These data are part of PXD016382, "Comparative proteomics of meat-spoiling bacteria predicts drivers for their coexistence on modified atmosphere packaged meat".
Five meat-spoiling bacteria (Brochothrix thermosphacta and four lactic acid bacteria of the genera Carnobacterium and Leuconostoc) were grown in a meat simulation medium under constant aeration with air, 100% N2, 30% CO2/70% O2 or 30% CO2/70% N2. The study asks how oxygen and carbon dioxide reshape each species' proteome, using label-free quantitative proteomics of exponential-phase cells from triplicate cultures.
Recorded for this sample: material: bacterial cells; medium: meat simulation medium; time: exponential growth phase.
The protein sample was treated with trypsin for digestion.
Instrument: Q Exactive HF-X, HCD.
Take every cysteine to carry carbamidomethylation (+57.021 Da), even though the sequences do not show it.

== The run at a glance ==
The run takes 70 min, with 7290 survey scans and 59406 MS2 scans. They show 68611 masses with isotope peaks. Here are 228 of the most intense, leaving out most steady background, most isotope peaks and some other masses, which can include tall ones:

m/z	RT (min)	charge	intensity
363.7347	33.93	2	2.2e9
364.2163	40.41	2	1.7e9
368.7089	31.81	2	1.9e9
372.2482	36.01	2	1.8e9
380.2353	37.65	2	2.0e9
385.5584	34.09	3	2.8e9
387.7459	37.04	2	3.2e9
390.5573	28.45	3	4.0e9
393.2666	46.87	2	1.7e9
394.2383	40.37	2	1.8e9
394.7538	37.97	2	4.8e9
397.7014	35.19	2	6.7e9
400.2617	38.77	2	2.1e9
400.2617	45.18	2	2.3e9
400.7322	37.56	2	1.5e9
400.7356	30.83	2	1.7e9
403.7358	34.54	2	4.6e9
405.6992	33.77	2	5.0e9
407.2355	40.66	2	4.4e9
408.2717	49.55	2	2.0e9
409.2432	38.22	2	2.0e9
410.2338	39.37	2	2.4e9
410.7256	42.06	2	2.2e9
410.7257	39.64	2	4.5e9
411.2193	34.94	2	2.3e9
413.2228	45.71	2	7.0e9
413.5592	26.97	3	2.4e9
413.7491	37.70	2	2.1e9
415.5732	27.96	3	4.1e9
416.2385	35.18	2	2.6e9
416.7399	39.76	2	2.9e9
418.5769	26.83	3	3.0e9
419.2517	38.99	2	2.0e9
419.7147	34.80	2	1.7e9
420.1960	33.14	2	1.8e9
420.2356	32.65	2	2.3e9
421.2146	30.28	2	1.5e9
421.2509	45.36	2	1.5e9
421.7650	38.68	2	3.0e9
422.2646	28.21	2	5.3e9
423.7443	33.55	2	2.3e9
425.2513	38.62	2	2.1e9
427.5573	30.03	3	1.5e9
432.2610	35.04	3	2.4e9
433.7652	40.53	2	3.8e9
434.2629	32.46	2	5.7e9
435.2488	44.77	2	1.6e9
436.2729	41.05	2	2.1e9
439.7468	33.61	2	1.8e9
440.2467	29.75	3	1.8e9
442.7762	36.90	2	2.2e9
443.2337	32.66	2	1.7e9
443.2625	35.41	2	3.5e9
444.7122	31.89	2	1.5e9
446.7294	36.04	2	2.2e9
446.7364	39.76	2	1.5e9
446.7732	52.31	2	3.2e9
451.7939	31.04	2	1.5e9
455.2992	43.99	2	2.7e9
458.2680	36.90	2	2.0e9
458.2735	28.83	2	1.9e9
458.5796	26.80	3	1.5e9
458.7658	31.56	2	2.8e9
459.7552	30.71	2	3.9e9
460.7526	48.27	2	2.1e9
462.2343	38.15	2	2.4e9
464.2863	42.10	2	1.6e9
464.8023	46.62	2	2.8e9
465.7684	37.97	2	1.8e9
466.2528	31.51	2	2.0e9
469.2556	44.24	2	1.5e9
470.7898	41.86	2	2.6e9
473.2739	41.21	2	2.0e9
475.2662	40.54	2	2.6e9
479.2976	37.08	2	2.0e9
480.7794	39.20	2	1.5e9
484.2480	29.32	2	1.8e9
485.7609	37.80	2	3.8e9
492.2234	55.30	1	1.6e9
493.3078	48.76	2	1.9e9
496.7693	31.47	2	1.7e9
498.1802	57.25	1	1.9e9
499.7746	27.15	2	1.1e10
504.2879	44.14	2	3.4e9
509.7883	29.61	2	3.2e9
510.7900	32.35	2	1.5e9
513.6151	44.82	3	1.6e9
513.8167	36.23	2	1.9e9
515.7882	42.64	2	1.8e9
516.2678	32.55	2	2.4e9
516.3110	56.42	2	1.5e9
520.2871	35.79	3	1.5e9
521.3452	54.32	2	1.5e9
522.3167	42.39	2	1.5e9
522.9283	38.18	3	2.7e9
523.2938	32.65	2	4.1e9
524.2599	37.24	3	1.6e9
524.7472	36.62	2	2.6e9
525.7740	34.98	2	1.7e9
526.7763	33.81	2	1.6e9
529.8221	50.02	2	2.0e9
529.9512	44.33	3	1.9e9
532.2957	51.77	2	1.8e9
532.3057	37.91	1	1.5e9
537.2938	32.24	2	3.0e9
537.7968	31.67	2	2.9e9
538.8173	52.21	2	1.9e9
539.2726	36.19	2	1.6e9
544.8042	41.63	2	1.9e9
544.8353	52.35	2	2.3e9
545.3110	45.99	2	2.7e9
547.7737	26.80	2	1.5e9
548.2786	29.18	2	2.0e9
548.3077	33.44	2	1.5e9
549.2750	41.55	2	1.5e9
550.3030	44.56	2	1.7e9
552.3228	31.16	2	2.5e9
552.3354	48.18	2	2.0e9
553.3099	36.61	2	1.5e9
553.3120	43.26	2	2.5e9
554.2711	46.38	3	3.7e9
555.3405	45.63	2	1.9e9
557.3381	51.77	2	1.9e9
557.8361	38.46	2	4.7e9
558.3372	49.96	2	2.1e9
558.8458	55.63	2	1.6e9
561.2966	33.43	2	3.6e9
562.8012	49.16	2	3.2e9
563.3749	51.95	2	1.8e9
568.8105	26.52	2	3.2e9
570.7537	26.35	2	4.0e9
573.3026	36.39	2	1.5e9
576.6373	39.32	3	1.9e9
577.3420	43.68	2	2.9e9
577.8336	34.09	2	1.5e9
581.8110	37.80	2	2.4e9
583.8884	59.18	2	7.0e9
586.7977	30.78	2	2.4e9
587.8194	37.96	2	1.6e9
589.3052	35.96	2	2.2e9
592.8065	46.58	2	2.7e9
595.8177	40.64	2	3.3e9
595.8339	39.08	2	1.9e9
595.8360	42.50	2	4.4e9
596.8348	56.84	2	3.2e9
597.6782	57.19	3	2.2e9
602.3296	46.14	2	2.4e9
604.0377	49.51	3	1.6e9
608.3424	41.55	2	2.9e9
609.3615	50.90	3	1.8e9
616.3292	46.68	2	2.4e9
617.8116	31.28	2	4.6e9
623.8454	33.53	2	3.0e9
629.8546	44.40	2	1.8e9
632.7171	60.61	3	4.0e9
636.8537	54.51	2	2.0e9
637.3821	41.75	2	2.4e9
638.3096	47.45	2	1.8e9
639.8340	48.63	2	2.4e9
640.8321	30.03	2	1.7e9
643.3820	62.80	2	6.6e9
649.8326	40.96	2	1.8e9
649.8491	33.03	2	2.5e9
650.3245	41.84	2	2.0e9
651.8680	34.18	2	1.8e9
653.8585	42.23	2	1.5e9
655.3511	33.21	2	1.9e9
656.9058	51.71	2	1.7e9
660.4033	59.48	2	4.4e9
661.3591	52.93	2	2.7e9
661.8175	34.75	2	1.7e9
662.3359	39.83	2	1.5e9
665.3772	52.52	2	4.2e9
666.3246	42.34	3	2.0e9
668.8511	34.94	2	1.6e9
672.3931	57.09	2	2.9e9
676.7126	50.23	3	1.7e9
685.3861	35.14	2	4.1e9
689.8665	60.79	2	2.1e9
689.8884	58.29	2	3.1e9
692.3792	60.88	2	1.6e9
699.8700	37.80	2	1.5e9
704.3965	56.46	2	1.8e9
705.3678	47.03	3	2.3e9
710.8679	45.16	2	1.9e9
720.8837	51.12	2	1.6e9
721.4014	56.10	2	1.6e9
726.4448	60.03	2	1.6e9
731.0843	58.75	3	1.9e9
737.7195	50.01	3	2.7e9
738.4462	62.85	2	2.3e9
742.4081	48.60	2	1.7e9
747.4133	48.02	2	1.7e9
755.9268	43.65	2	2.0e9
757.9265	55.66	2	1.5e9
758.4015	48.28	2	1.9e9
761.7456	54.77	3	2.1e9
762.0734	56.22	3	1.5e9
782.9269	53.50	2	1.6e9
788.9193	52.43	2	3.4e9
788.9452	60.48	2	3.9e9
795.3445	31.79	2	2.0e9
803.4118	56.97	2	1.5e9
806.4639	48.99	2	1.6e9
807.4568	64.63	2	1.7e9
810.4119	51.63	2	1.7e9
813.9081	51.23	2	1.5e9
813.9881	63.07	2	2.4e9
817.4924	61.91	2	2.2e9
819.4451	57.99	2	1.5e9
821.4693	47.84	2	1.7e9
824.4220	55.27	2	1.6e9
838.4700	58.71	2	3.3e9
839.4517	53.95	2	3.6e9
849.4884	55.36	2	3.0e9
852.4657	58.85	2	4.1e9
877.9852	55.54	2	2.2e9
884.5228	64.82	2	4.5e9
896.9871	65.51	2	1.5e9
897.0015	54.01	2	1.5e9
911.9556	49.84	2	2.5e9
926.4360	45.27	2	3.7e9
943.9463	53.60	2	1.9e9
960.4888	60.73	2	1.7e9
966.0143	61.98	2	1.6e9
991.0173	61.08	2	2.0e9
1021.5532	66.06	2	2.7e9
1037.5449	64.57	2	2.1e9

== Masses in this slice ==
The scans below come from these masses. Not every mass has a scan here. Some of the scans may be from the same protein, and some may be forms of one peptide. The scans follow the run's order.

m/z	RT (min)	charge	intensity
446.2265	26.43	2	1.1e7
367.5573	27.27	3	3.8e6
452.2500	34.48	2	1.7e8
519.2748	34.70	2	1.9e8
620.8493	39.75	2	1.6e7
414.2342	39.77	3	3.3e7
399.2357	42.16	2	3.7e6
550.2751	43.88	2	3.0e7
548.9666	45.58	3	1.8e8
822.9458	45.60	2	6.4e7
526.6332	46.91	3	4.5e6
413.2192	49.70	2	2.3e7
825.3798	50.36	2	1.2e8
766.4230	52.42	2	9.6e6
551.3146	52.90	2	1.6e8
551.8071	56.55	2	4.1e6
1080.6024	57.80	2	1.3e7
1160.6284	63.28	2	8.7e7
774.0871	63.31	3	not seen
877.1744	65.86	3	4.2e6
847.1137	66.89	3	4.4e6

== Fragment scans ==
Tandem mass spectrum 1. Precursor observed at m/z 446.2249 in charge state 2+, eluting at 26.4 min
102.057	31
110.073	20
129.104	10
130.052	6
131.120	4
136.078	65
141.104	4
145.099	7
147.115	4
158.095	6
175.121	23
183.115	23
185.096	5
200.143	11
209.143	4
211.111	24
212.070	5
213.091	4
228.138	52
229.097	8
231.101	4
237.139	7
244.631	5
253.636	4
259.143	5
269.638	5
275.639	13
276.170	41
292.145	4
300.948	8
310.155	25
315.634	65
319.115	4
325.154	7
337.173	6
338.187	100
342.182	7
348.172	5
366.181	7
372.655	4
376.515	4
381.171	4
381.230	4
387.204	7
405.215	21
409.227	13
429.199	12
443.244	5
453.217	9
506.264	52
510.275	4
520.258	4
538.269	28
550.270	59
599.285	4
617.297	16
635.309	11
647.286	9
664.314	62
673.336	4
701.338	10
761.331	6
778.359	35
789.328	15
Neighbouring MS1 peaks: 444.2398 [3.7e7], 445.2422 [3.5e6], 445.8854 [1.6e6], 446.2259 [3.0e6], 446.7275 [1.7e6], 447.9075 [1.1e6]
Ranking:
- LNNPDYR: 99%
Protein: DUF1444 domain-containing protein (CNY62_10180, A0A1D2LFM5)
Fragment ions: 136.08 is imm Y, 158.10 is y1-NH3, 175.12 is y1, 185.10 is int PD-CO, 200.14 is a2, 211.11 is b2-NH3, 213.09 is int PD, 228.14 is b2, 229.10 is int NN, 275.64 is y4++, 325.15 is b3-NH3, 338.19 is y2, 342.18 is b3, 381.17 is y6-NH3++, 453.22 is y3, 550.27 is y4, 647.29 is y5-NH3, 664.31 is y5, 761.33 is y6-NH3, 778.36 is y6

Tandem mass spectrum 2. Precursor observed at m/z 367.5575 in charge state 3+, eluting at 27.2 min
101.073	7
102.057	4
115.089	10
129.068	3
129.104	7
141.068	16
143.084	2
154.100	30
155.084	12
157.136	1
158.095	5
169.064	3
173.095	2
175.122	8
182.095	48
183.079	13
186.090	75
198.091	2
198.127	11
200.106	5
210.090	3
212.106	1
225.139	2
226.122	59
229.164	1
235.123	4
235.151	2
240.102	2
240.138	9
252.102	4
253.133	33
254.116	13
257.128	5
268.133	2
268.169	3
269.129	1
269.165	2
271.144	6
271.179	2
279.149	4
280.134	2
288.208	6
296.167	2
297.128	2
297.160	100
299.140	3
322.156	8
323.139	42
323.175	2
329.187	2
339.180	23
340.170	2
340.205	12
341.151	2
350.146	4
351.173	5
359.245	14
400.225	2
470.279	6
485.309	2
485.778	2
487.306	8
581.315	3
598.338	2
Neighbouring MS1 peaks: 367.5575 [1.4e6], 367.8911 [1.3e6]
Ranking:
- IKATAEQAIR: 90%
Protein: Aspartokinase (CNY62_02760, A0A1D2LTU5)
Fragment ions: 101.07 is imm Q, 102.06 is imm E, 158.10 is y1-NH3, 175.12 is y1, 271.18 is y2-NH3, 288.21 is y2, 359.25 is y3, 470.28 is y4-NH3, 485.78 is y9-NH3++, 487.31 is y4, 598.34 is y5-H2O

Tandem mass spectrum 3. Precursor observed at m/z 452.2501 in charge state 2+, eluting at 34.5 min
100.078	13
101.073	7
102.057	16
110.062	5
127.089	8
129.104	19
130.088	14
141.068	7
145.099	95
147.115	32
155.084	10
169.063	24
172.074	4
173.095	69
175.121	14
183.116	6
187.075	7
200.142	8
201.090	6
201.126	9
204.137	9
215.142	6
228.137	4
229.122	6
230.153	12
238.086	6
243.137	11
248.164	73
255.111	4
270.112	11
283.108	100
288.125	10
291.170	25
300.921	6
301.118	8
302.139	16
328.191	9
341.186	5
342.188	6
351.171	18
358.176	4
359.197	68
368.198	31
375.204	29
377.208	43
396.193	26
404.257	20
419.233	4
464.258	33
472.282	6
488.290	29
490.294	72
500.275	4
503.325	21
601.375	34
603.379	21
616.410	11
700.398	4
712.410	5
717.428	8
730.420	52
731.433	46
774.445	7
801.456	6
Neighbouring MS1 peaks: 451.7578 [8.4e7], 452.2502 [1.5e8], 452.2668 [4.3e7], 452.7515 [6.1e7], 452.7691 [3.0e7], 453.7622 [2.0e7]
Ranking:
- EGNLLETK: 99%
Protein: Aspartokinase (CNY62_02760, A0A1D2LTU5)
Fragment ions: 102.06 is a1, 129.10 is y1-H2O, 130.09 is y1-NH3, 147.12 is y1, 169.06 is b2-H2O, 172.07 is int GN, 187.08 is b2, 200.14 is int NL-CO, 215.14 is int LE-CO, 228.14 is int NL, 230.15 is y2-H2O, 243.14 is int LE, 248.16 is y2, 283.11 is b3-H2O, 301.12 is b3, 359.20 is y3-H2O, 377.21 is y3, 396.19 is b4-H2O, 472.28 is y4-H2O, 490.29 is y4, 603.38 is y5, 700.40 is y6-NH3, 717.43 is y6, 774.45 is y7
Probable co-eluting peptide: TAELIAER, 2+, precursor 451.76. Ions: 173.10 is b2, 175.12 is y1, 302.14 is b3, 375.20 is y3, 488.29 is y4, 601.38 is y5, 730.42 is y6, 801.46 is y7

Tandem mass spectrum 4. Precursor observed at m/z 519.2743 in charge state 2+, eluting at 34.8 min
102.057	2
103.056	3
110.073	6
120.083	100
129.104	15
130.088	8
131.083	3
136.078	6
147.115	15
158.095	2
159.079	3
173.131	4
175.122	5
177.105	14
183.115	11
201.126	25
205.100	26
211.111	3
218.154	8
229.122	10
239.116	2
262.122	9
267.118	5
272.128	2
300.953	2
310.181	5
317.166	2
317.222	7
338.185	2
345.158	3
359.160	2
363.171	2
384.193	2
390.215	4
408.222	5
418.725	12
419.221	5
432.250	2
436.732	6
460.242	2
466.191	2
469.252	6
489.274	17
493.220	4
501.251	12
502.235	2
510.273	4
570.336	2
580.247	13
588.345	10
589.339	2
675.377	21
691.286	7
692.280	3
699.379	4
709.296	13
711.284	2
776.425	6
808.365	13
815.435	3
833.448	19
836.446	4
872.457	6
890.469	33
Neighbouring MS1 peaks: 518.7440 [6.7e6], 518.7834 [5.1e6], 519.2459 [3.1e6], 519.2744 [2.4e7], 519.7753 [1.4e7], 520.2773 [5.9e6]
Ranking:
- FGGTSVGDVAK: 99%
Protein: Aspartokinase (CNY62_02760, A0A1D2LTU5)
Fragment ions: 120.08 is imm F, 129.10 is y1-H2O, 130.09 is y1-NH3, 131.08 is int GT-CO, 147.12 is y1, 159.08 is int GT, 177.11 is a2, 201.13 is y2-NH3, 205.10 is b2, 218.15 is y2, 262.12 is b3, 272.13 is int VGD, 317.22 is y3, 345.16 is b4-H2O, 359.16 is int SVGD, 363.17 is b4, 408.22 is y9-H2O++, 432.25 is y4, 436.73 is y10-H2O++, 489.27 is y5, 510.27 is precursor-H2O++, 570.34 is y6-H2O, 588.35 is y6, 675.38 is y7, 776.43 is y8, 815.44 is y9-H2O, 833.45 is y9, 872.46 is y10-H2O, 890.47 is y10

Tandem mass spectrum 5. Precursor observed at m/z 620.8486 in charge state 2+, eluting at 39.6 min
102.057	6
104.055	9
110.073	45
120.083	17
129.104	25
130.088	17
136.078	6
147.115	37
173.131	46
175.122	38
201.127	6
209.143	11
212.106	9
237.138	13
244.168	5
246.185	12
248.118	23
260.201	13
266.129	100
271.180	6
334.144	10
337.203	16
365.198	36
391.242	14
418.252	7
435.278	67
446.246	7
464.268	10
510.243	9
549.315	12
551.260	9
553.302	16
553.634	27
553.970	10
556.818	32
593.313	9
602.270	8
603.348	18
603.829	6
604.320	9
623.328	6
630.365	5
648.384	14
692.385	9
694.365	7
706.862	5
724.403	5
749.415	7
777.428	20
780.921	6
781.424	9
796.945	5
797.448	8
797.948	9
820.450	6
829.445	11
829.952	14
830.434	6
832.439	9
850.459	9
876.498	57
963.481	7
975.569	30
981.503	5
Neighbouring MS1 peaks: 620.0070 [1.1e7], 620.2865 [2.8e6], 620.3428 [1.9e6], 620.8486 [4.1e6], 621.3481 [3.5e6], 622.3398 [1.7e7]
Ranking:
- GAHVVEVGTMIK: 99%
Protein: Aspartokinase (CNY62_02760, A0A1D2LTU5)
Fragment ions: 102.06 is imm E, 104.06 is imm M, 110.07 is imm H, 129.10 is y1-H2O, 130.09 is y1-NH3, 147.12 is y1, 209.14 is int HV-CO, 237.14 is int HV, 248.12 is b3-H2O, 260.20 is y2, 266.13 is b3, 337.20 is a4, 365.20 is b4, 391.24 is y3, 464.27 is b5, 549.32 is y5, 556.82 is y10++, 593.31 is b6, 648.38 is y6, 692.39 is b7, 777.43 is y7, 832.44 is b9-H2O, 850.46 is b9, 876.50 is y8, 963.48 is b10-H2O, 975.57 is y9, 981.50 is b10

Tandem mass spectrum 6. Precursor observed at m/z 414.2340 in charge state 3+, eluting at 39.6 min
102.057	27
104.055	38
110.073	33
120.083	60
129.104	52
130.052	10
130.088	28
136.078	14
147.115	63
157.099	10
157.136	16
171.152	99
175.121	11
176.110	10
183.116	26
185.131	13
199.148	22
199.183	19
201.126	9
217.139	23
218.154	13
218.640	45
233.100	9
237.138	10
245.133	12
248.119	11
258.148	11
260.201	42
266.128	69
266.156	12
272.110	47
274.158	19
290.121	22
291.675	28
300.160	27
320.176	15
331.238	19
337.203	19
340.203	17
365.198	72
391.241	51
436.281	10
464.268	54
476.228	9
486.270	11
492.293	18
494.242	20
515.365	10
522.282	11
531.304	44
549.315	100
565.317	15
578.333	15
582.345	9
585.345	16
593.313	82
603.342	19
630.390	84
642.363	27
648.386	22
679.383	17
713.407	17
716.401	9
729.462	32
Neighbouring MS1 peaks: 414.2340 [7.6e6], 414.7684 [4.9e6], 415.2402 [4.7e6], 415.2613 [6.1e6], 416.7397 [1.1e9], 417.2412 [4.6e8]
The same neutral mass as scan 5, in a different charge state and at about the same time. Shared peaks include that scan's b4, b5, b6, y1, y2, y3, y5 and y6.
Ranking:
- GAHVVEVGTMIK: 99%
Protein: Aspartokinase (CNY62_02760, A0A1D2LTU5)
Fragment ions: 102.06 is imm E, 104.06 is imm M, 110.07 is imm H, 129.10 is y1-H2O, 130.09 is y1-NH3, 147.12 is y1, 157.10 is int VG, 217.14 is int MI-CO, 233.10 is int TM, 237.14 is int HV, 245.13 is int MI, 248.12 is b3-H2O, 258.15 is int VGT, 260.20 is y2, 266.13 is b3, 266.16 is y5-H2O++, 272.11 is int GTM-H2O, 290.12 is int GTM, 337.20 is a4, 365.20 is b4, 391.24 is y3, 464.27 is b5, 492.29 is y4, 531.30 is y5-H2O, 549.32 is y5, 565.32 is a6, 593.31 is b6, 648.39 is y6
Probable co-eluting peptide: VVDALIAK, 2+, precursor 414.77. Ions: 199.15 is b2, 218.15 is y2, 331.24 is y3, 515.37 is y5, 630.39 is y6, 729.46 is y7

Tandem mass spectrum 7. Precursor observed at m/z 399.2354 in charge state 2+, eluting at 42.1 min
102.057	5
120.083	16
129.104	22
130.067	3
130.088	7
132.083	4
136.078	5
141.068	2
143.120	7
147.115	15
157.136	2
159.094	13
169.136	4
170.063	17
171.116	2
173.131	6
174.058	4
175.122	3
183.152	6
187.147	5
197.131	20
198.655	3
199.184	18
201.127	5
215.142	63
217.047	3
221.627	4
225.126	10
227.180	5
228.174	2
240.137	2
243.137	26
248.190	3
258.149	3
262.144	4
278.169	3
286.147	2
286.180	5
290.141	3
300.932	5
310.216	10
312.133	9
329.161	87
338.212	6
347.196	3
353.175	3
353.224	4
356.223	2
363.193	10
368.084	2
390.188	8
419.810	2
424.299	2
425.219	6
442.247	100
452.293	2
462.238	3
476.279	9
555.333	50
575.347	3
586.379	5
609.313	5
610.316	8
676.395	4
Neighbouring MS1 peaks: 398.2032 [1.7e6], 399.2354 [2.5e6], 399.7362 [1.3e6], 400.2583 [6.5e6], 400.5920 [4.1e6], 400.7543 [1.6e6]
Ranking: unidentified

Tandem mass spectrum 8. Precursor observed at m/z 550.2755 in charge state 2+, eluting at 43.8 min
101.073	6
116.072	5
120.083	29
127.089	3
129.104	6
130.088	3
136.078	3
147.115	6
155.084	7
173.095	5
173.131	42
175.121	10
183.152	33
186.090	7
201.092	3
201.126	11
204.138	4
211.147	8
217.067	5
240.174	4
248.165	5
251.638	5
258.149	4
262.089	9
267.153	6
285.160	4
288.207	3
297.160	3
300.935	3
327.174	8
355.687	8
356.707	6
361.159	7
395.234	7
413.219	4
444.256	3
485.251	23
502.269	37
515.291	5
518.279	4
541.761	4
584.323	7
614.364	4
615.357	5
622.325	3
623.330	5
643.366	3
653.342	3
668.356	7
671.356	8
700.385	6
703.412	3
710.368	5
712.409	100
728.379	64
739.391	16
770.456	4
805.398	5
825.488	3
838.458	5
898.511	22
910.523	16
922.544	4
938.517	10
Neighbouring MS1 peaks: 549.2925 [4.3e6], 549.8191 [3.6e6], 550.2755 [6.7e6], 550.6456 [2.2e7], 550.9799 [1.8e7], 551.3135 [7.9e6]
Ranking:
- M(ox)NVACIFTK: 90%
Protein: Aspartokinase (CNY62_02760, A0A1D2LTU5)
Fragment ions: 120.08 is imm F, 129.10 is y1-H2O, 130.09 is y1-NH3, 147.12 is y1, 248.17 is y2, 262.09 is b2, 297.16 is b3-CH4SO, 361.16 is b3, 395.23 is y3, 518.28 is precursor-CH4SO++, 541.76 is precursor-NH3++, 668.36 is y5, 739.39 is y6, 838.46 is y7
Probable co-eluting peptide: RAGAEVSGPIPLPTER, 3+, precursor 550.65. Ions: 175.12 is y1, 485.25 is b5, 502.27 is y4, 584.32 is b6, 615.36 is y5, 671.36 is b7, 712.41 is y6, 728.38 is b8, 922.54 is y8, 938.52 is b10

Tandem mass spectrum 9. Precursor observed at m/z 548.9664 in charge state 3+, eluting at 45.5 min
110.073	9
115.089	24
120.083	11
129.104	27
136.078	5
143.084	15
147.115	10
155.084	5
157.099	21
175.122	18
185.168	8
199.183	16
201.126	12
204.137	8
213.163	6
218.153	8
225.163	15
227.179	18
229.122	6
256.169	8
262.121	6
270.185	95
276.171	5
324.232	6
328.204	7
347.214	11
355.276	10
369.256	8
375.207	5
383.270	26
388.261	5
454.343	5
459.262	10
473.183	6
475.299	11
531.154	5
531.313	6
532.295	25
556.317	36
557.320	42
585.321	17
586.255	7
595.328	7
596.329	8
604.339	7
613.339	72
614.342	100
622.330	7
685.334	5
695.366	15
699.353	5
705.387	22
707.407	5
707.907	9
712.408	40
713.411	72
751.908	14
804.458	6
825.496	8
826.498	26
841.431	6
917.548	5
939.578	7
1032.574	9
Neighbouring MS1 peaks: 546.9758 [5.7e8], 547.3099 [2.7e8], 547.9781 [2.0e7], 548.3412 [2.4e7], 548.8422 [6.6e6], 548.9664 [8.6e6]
Ranking:
- AAIGYHDLVTESGLAK: 99%
Protein: Aspartokinase (CNY62_02760, A0A1D2LTU5)
Fragment ions: 110.07 is imm H, 115.09 is a2, 129.10 is y1-H2O, 136.08 is imm Y, 143.08 is b2, 147.12 is y1, 201.13 is y2-NH3, 218.15 is y2, 256.17 is b3, 388.26 is y4, 475.30 is y5, 585.32 is y11++, 604.34 is y6, 695.37 is y13++, 705.39 is y7, 751.91 is y14++, 804.46 is y8, 841.43 is b8, 917.55 is y9, 1032.57 is y10

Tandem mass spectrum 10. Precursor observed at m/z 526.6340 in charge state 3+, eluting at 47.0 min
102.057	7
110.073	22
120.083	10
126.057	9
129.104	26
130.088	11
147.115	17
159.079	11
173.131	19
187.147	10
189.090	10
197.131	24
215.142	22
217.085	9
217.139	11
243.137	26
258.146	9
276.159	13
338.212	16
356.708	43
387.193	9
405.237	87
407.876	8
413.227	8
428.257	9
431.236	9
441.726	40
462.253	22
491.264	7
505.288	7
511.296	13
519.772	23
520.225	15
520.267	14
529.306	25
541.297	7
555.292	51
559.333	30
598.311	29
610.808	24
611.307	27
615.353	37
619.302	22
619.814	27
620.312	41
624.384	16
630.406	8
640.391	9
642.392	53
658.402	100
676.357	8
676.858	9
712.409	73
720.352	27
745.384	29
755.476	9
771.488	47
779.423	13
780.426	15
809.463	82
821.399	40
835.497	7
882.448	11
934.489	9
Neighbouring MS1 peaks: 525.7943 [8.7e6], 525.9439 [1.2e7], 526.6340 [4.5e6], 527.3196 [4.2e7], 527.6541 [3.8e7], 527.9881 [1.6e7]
Ranking: not identified

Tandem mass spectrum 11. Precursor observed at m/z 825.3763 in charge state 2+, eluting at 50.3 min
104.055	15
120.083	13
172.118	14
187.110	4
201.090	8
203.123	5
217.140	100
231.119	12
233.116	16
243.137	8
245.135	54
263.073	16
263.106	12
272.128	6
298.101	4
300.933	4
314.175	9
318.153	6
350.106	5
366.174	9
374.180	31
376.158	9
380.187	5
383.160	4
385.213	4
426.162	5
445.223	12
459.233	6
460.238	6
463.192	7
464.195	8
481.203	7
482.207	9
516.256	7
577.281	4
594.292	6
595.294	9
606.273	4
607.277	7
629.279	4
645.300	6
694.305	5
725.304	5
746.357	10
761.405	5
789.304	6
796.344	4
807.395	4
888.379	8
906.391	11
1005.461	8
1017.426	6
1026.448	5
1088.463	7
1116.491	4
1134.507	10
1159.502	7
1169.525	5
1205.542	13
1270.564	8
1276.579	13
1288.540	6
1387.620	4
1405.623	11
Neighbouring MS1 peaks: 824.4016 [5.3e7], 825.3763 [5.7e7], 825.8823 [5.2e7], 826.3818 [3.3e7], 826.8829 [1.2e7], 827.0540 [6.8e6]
Ranking:
- MLEAAEVCHQTFDV: 90%
Protein: Aspartokinase (CNY62_02760, A0A1D2LTU5)
Fragment ions: 104.06 is imm M, 120.08 is imm F, 201.09 is int EA, 217.14 is a2, 233.12 is y2, 243.14 is int LE, 245.14 is b2, 263.11 is int FD, 272.13 is int EAA, 298.10 is int CH, 314.18 is int LEA, 374.18 is b3, 380.19 is y3, 385.21 is int LEAA, 426.16 is int CHQ, 516.26 is b5, 645.30 is b6, 694.31 is y12-H2O++, 746.36 is y6, 888.38 is y7-H2O, 906.39 is y7, 1005.46 is y8, 1116.49 is y9-H2O, 1134.51 is y9, 1169.53 is b10, 1205.54 is y10, 1270.56 is b11, 1276.58 is y11, 1387.62 is y12-H2O, 1405.62 is y12

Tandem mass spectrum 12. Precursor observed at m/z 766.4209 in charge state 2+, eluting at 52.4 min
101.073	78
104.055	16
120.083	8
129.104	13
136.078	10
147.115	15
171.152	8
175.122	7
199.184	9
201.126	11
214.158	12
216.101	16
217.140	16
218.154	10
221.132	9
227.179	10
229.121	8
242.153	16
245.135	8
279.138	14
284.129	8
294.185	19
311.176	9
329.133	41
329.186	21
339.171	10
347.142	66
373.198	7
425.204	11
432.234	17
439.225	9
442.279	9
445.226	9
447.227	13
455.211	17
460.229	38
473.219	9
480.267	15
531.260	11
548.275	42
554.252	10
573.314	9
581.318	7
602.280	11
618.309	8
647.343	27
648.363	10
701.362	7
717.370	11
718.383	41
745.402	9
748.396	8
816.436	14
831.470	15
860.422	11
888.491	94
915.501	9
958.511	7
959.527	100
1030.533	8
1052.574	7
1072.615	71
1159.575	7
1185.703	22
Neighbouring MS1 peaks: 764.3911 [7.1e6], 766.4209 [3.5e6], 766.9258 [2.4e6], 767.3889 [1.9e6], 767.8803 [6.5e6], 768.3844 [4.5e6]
Ranking:
- MSQILAGLAVTNDAK: 99%
Protein: Amidohydrolase (CNY62_06760, A0A1D2LSW8)
Fragment ions: 101.07 is imm Q, 104.06 is imm M, 129.10 is y1-H2O, 147.12 is y1, 199.18 is int IL-CO, 201.13 is y2-NH3, 214.16 is int QI-CO, 216.10 is int SQ, 218.15 is y2, 227.18 is int IL, 242.15 is int QI, 311.18 is int SQI-H2O, 329.13 is b3-H2O, 329.19 is int SQI, 347.14 is b3, 432.23 is a4, 447.23 is y4, 460.23 is b4, 480.27 is y10++, 548.28 is y5, 573.31 is b5, 647.34 is y6, 718.38 is y7, 831.47 is y8, 888.49 is y9, 959.53 is y10, 1072.62 is y11, 1185.70 is y12

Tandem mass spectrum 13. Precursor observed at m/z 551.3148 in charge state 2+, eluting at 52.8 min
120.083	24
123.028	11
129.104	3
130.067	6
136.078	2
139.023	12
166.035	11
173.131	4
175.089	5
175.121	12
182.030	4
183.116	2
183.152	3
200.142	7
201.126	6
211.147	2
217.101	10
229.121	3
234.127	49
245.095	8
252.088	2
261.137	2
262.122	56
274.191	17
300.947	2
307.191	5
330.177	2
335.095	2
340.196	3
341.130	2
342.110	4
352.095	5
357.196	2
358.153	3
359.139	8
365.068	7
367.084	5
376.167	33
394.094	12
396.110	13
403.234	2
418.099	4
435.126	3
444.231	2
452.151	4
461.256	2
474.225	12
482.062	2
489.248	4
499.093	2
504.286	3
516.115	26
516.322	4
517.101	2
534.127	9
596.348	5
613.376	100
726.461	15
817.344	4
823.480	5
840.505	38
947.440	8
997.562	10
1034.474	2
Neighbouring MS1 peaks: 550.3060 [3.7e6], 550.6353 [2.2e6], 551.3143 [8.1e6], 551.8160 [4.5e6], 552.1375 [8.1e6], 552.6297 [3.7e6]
Ranking:
- NFNIPLEVR: 99%
Protein: Aspartokinase (CNY62_02760, A0A1D2LTU5)
Fragment ions: 120.08 is imm F, 175.12 is y1, 183.15 is int IP-CO, 201.13 is int EV-CO, 211.15 is int IP, 229.12 is int EV, 234.13 is a2, 245.10 is b2-NH3, 262.12 is b2, 274.19 is y2, 307.19 is y5++, 358.15 is b3-H2O, 359.14 is b3-NH3, 376.17 is b3, 403.23 is y3, 461.26 is a4, 489.25 is b4, 516.32 is y4, 596.35 is y5-NH3, 613.38 is y5, 726.46 is y6, 823.48 is y7-NH3, 840.51 is y7

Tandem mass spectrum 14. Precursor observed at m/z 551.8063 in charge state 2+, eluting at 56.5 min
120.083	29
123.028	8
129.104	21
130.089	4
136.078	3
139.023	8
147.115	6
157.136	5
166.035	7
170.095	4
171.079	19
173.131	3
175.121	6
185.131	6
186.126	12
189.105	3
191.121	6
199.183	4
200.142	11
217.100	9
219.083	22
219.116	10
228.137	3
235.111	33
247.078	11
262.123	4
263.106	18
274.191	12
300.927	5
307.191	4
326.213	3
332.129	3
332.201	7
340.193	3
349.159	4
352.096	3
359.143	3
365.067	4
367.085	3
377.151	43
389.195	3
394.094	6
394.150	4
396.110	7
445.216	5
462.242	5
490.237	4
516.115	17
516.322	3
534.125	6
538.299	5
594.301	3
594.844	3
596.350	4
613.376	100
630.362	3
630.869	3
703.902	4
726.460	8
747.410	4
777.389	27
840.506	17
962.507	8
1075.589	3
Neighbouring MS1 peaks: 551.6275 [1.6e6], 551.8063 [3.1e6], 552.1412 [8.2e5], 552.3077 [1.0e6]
Relative to scan 13, the neutral mass is about 0.98 Da heavier. Recurring here: that scan's y1, y2, y4, y5, y5++, y6 and y7. Shifted by that mass: scan 13's b2 to 263.11, b3 to 377.15, b4 to 490.24.
Ranking:
- N(deam)FNIPLEVR: 99%
Protein: Aspartokinase (CNY62_02760, A0A1D2LTU5)
Fragment ions: 120.08 is imm F, 175.12 is y1, 200.14 is int NI-CO, 228.14 is int NI, 235.11 is a2, 262.12 is int FN, 263.11 is b2, 274.19 is y2, 307.19 is y5++, 340.19 is int PLE, 349.16 is a3, 359.14 is b3-H2O, 377.15 is b3, 462.24 is a4, 490.24 is b4, 516.32 is y4, 596.35 is y5-NH3, 613.38 is y5, 726.46 is y6, 840.51 is y7

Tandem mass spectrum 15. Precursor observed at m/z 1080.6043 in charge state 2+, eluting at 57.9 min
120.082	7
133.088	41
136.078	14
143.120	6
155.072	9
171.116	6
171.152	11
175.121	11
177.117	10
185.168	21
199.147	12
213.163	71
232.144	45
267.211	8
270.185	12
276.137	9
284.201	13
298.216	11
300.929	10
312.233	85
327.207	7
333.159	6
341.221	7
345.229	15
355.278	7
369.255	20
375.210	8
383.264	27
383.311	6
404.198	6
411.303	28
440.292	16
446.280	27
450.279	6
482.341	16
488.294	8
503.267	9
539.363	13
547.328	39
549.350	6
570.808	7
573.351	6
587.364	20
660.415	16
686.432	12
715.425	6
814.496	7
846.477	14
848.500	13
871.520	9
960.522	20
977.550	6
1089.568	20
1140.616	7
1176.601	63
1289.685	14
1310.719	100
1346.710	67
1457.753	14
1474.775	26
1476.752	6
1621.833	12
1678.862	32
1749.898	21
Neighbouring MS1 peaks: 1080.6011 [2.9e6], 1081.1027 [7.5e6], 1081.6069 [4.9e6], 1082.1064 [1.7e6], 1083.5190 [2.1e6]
Ranking:
- IVVVAGFQGLSENGEITTLGR: 99%
Protein: Aspartokinase (CNY62_02760, A0A1D2LTU5)
Fragment ions: 120.08 is imm F, 143.12 is int VA-CO, 171.12 is int VA, 171.15 is int VV-CO, 175.12 is y1, 185.17 is a2, 199.15 is int VV, 213.16 is b2, 232.14 is y2, 270.19 is int VVA, 276.14 is int FQ, 298.22 is int VVV, 312.23 is b3, 327.21 is int VVAG, 333.16 is int GFQ, 345.23 is y3, 369.26 is int VVVA, 375.21 is int VAGF, 404.20 is int AGFQ, 411.30 is b4, 446.28 is y4, 482.34 is b5, 539.36 is b6, 547.33 is y5, 660.42 is y6, 686.43 is b7, 814.50 is b8, 846.48 is y8, 871.52 is b9, 960.52 is y9, 1089.57 is y10, 1176.60 is y11, 1289.69 is y12, 1346.71 is y13, 1457.75 is y14-NH3, 1474.78 is y14, 1621.83 is y15, 1678.86 is y16, 1749.90 is y17

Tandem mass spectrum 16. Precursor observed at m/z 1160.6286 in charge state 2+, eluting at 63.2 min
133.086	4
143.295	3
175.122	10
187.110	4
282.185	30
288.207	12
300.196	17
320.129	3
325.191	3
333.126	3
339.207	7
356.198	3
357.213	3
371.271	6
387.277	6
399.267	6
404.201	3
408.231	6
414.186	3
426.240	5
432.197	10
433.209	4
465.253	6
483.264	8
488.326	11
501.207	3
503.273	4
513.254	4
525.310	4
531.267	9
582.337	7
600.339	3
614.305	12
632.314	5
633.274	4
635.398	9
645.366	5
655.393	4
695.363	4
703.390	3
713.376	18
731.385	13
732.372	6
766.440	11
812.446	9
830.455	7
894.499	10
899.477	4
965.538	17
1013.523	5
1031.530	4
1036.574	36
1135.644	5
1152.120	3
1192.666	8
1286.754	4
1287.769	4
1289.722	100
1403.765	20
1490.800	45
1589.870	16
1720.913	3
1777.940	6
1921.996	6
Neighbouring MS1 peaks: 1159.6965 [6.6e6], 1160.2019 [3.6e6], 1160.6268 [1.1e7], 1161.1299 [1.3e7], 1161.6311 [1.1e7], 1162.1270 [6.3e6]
Ranking:
- VSIVGSGMVSNPGVAAQMFTVLR: 99%
Protein: Aspartokinase (CNY62_02760, A0A1D2LTU5)
Fragment ions: 175.12 is y1, 187.11 is b2, 282.19 is b3-H2O, 288.21 is y2, 300.20 is b3, 325.19 is int PGVA, 333.13 is int GSGM, 371.27 is a4, 387.28 is y3, 399.27 is b4, 432.20 is int MVSN, 488.33 is y4, 525.31 is b6-H2O, 582.34 is b7-H2O, 600.34 is b7, 635.40 is y5, 645.37 is y12++, 703.39 is a8, 713.38 is b8-H2O, 731.39 is b8, 766.44 is y6, 812.45 is b9-H2O, 830.46 is b9, 894.50 is y7, 899.48 is b10-H2O, 965.54 is y8, 1013.52 is b11-H2O, 1031.53 is b11, 1036.57 is y9, 1135.64 is y10, 1152.12 is precursor-NH3++, 1192.67 is y11, 1289.72 is y12, 1403.77 is y13, 1490.80 is y14, 1589.87 is y15, 1720.91 is y16, 1777.94 is y17, 1922.00 is y19

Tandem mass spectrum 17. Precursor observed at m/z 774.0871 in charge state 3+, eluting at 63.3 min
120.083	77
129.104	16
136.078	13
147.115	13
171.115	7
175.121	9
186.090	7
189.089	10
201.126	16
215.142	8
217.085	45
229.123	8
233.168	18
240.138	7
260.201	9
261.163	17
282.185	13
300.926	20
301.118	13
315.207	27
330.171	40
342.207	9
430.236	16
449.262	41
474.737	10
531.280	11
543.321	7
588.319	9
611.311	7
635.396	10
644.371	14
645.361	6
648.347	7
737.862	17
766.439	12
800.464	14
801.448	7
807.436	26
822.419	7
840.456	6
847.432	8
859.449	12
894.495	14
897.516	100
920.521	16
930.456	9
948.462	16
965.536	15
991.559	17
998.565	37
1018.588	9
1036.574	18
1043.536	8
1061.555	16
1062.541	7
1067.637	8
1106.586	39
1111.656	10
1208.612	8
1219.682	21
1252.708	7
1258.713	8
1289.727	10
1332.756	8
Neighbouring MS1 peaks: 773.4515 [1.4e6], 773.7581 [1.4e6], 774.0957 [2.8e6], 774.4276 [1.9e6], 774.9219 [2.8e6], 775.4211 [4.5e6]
The same neutral mass as scan 16, at another charge and at about the same time. Shared peaks include that scan's y1, y5, y6, y7, y8, y9, y12 and y12++.
Ranking:
- VSIVGSGMVSNPGVAAQMFTVLR: 90%
- EKM(ox)PEAVFIFLTPPNLSELK isolated at M+1: 5%
The fragments do not clearly separate these candidates.
Protein: Aspartokinase (CNY62_02760, A0A1D2LTU5)
Fragment ions (top candidate): 120.08 is imm F, 175.12 is y1, 282.19 is b3-H2O, 543.32 is b6, 588.32 is y11-NH3++, 635.40 is y5, 645.36 is y12++, 766.44 is y6, 894.50 is y7, 965.54 is y8, 1036.57 is y9, 1289.73 is y12
Probable co-eluting peptide: SELLDALYTLDPAK, 2+, precursor 774.93. Ions: 147.12 is y1, 217.09 is b2, 315.21 is y3, 330.17 is b3, 430.24 is y4, 644.37 is y6, 807.44 is y7, 920.52 is y8, 991.56 is y9, 1106.59 is y10, 1219.68 is y11, 1332.76 is y12

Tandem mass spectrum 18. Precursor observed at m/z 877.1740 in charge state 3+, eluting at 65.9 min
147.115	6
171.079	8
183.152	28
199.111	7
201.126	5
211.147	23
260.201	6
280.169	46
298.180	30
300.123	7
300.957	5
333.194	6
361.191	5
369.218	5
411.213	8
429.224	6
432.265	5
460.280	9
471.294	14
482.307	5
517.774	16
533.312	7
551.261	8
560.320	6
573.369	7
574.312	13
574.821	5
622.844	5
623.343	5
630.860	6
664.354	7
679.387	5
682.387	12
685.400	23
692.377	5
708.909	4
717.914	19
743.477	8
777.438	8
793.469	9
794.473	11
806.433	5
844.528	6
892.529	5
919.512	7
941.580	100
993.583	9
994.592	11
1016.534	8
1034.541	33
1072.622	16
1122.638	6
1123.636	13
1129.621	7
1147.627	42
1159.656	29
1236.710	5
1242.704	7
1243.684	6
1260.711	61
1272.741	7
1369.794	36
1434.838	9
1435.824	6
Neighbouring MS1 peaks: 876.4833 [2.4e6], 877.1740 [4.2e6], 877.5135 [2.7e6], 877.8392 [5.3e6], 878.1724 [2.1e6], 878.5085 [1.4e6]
Ranking:
- EQLIAHNIDILPLSMPTGIIAEIK: 99%
Protein: Amidohydrolase (CNY62_06760, A0A1D2LSW8)
Fragment ions: 147.12 is y1, 183.15 is int LP-CO, 199.11 is int PT, 201.13 is int LS, 211.15 is int LP, 260.20 is y2, 280.17 is int PLS-H2O, 298.18 is int PLS, 369.22 is int PTGI, 429.22 is int PLSM, 460.28 is y4, 471.29 is y9++, 482.31 is int PTGII, 517.77 is b9++, 573.37 is y5, 574.31 is b10++, 630.86 is b11++, 679.39 is b12++, 685.40 is y13++, 692.38 is b6, 743.48 is y7, 806.43 is b7, 844.53 is y8, 919.51 is b8, 941.58 is y9, 1016.53 is b9-H2O, 1034.54 is b9, 1072.62 is y10, 1129.62 is b10-H2O, 1147.63 is b10, 1159.66 is y11, 1242.70 is b11-H2O, 1243.68 is b11-NH3, 1260.71 is b11, 1272.74 is y12, 1369.79 is y13

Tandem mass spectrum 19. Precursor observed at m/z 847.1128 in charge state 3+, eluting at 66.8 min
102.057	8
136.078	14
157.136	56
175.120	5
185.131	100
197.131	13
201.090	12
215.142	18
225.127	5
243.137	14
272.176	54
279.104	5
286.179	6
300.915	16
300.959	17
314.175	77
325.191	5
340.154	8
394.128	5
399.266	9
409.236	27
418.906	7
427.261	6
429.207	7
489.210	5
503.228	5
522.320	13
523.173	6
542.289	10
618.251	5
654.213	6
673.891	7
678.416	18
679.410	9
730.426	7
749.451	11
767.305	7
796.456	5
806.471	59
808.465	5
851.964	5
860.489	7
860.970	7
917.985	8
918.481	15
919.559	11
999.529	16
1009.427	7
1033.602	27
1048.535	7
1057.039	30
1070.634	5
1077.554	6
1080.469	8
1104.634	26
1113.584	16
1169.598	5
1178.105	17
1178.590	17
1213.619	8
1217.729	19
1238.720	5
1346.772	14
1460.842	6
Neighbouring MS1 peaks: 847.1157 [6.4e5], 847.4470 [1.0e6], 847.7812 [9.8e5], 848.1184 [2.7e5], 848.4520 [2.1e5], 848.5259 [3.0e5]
Ranking:
- LAEIDYDEMLELANLGAGVLHPR: 99%
Protein: Aspartokinase (CNY62_02760, A0A1D2LTU5)
Fragment ions: 102.06 is imm E, 136.08 is imm Y, 157.14 is a2, 175.12 is y1, 185.13 is b2, 201.09 is int AE, 215.14 is int EI-CO, 225.13 is int EI-H2O, 243.14 is int EI, 272.18 is y2, 279.10 is int DY, 286.18 is a3, 314.18 is b3, 394.13 is int DYD, 399.27 is a4, 409.24 is y3, 427.26 is b4, 429.21 is int AEID, 489.21 is int DEML, 522.32 is y4, 523.17 is int DYDE, 542.29 is b5, 673.89 is y13++, 678.42 is y6, 730.43 is y14++, 749.45 is y7, 806.47 is y8, 851.96 is y16-NH3++, 917.99 is y17++, 918.48 is y17++ isotope, 919.56 is y9, 999.53 is y18++, 1033.60 is y10, 1057.04 is y19++, 1080.47 is b9, 1104.63 is y11, 1113.58 is y20++, 1169.60 is y21-NH3++, 1178.11 is y21++, 1213.62 is y22++, 1217.73 is y12, 1346.77 is y13

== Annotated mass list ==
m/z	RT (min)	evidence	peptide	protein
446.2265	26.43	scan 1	LNNPDYR	DUF1444 domain-containing protein (A0A1D2LFM5)
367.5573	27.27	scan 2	IKATAEQAIR	Aspartokinase (A0A1D2LTU5)
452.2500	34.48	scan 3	EGNLLETK	Aspartokinase (A0A1D2LTU5)
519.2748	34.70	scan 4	FGGTSVGDVAK	Aspartokinase (A0A1D2LTU5)
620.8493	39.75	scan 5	GAHVVEVGTMIK	Aspartokinase (A0A1D2LTU5)
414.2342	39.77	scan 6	GAHVVEVGTMIK	Aspartokinase (A0A1D2LTU5)
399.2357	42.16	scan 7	not assigned	-
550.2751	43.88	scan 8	M(ox)NVACIFTK	Aspartokinase (A0A1D2LTU5)
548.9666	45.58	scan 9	AAIGYHDLVTESGLAK	Aspartokinase (A0A1D2LTU5)
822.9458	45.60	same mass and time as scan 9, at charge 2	AAIGYHDLVTESGLAK	Aspartokinase (A0A1D2LTU5)
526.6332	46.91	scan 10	not assigned	-
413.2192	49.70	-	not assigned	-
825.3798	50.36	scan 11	MLEAAEVCHQTFDV	Aspartokinase (A0A1D2LTU5)
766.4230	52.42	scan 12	MSQILAGLAVTNDAK	Amidohydrolase (A0A1D2LSW8)
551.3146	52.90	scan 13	NFNIPLEVR	Aspartokinase (A0A1D2LTU5)
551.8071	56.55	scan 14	N(deam)FNIPLEVR	Aspartokinase (A0A1D2LTU5)
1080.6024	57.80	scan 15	IVVVAGFQGLSENGEITTLGR	Aspartokinase (A0A1D2LTU5)
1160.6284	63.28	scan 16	VSIVGSGMVSNPGVAAQMFTVLR	Aspartokinase (A0A1D2LTU5)
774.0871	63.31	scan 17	VSIVGSGMVSNPGVAAQMFTVLR	Aspartokinase (A0A1D2LTU5)
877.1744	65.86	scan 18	EQLIAHNIDILPLSMPTGIIAEIK	Amidohydrolase (A0A1D2LSW8)
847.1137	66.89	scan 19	LAEIDYDEMLELANLGAGVLHPR	Aspartokinase (A0A1D2LTU5)

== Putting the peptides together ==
- Scans 2, 3, 4, 5, 6, 8, 9, 11, 13, 14, 15, 16, 17 and 19: 11 peptides of Aspartokinase (CNY62_02760, A0A1D2LTU5). These scans cover residues 8-28, 130-150, 192-214, 221-249, 274-282, 327-365 and 390-403 of its 403 residues.
- Scans 12 and 18: 2 peptides of Amidohydrolase (CNY62_06760, A0A1D2LSW8). These scans cover residues 34-57 and 265-279 of its 380 residues.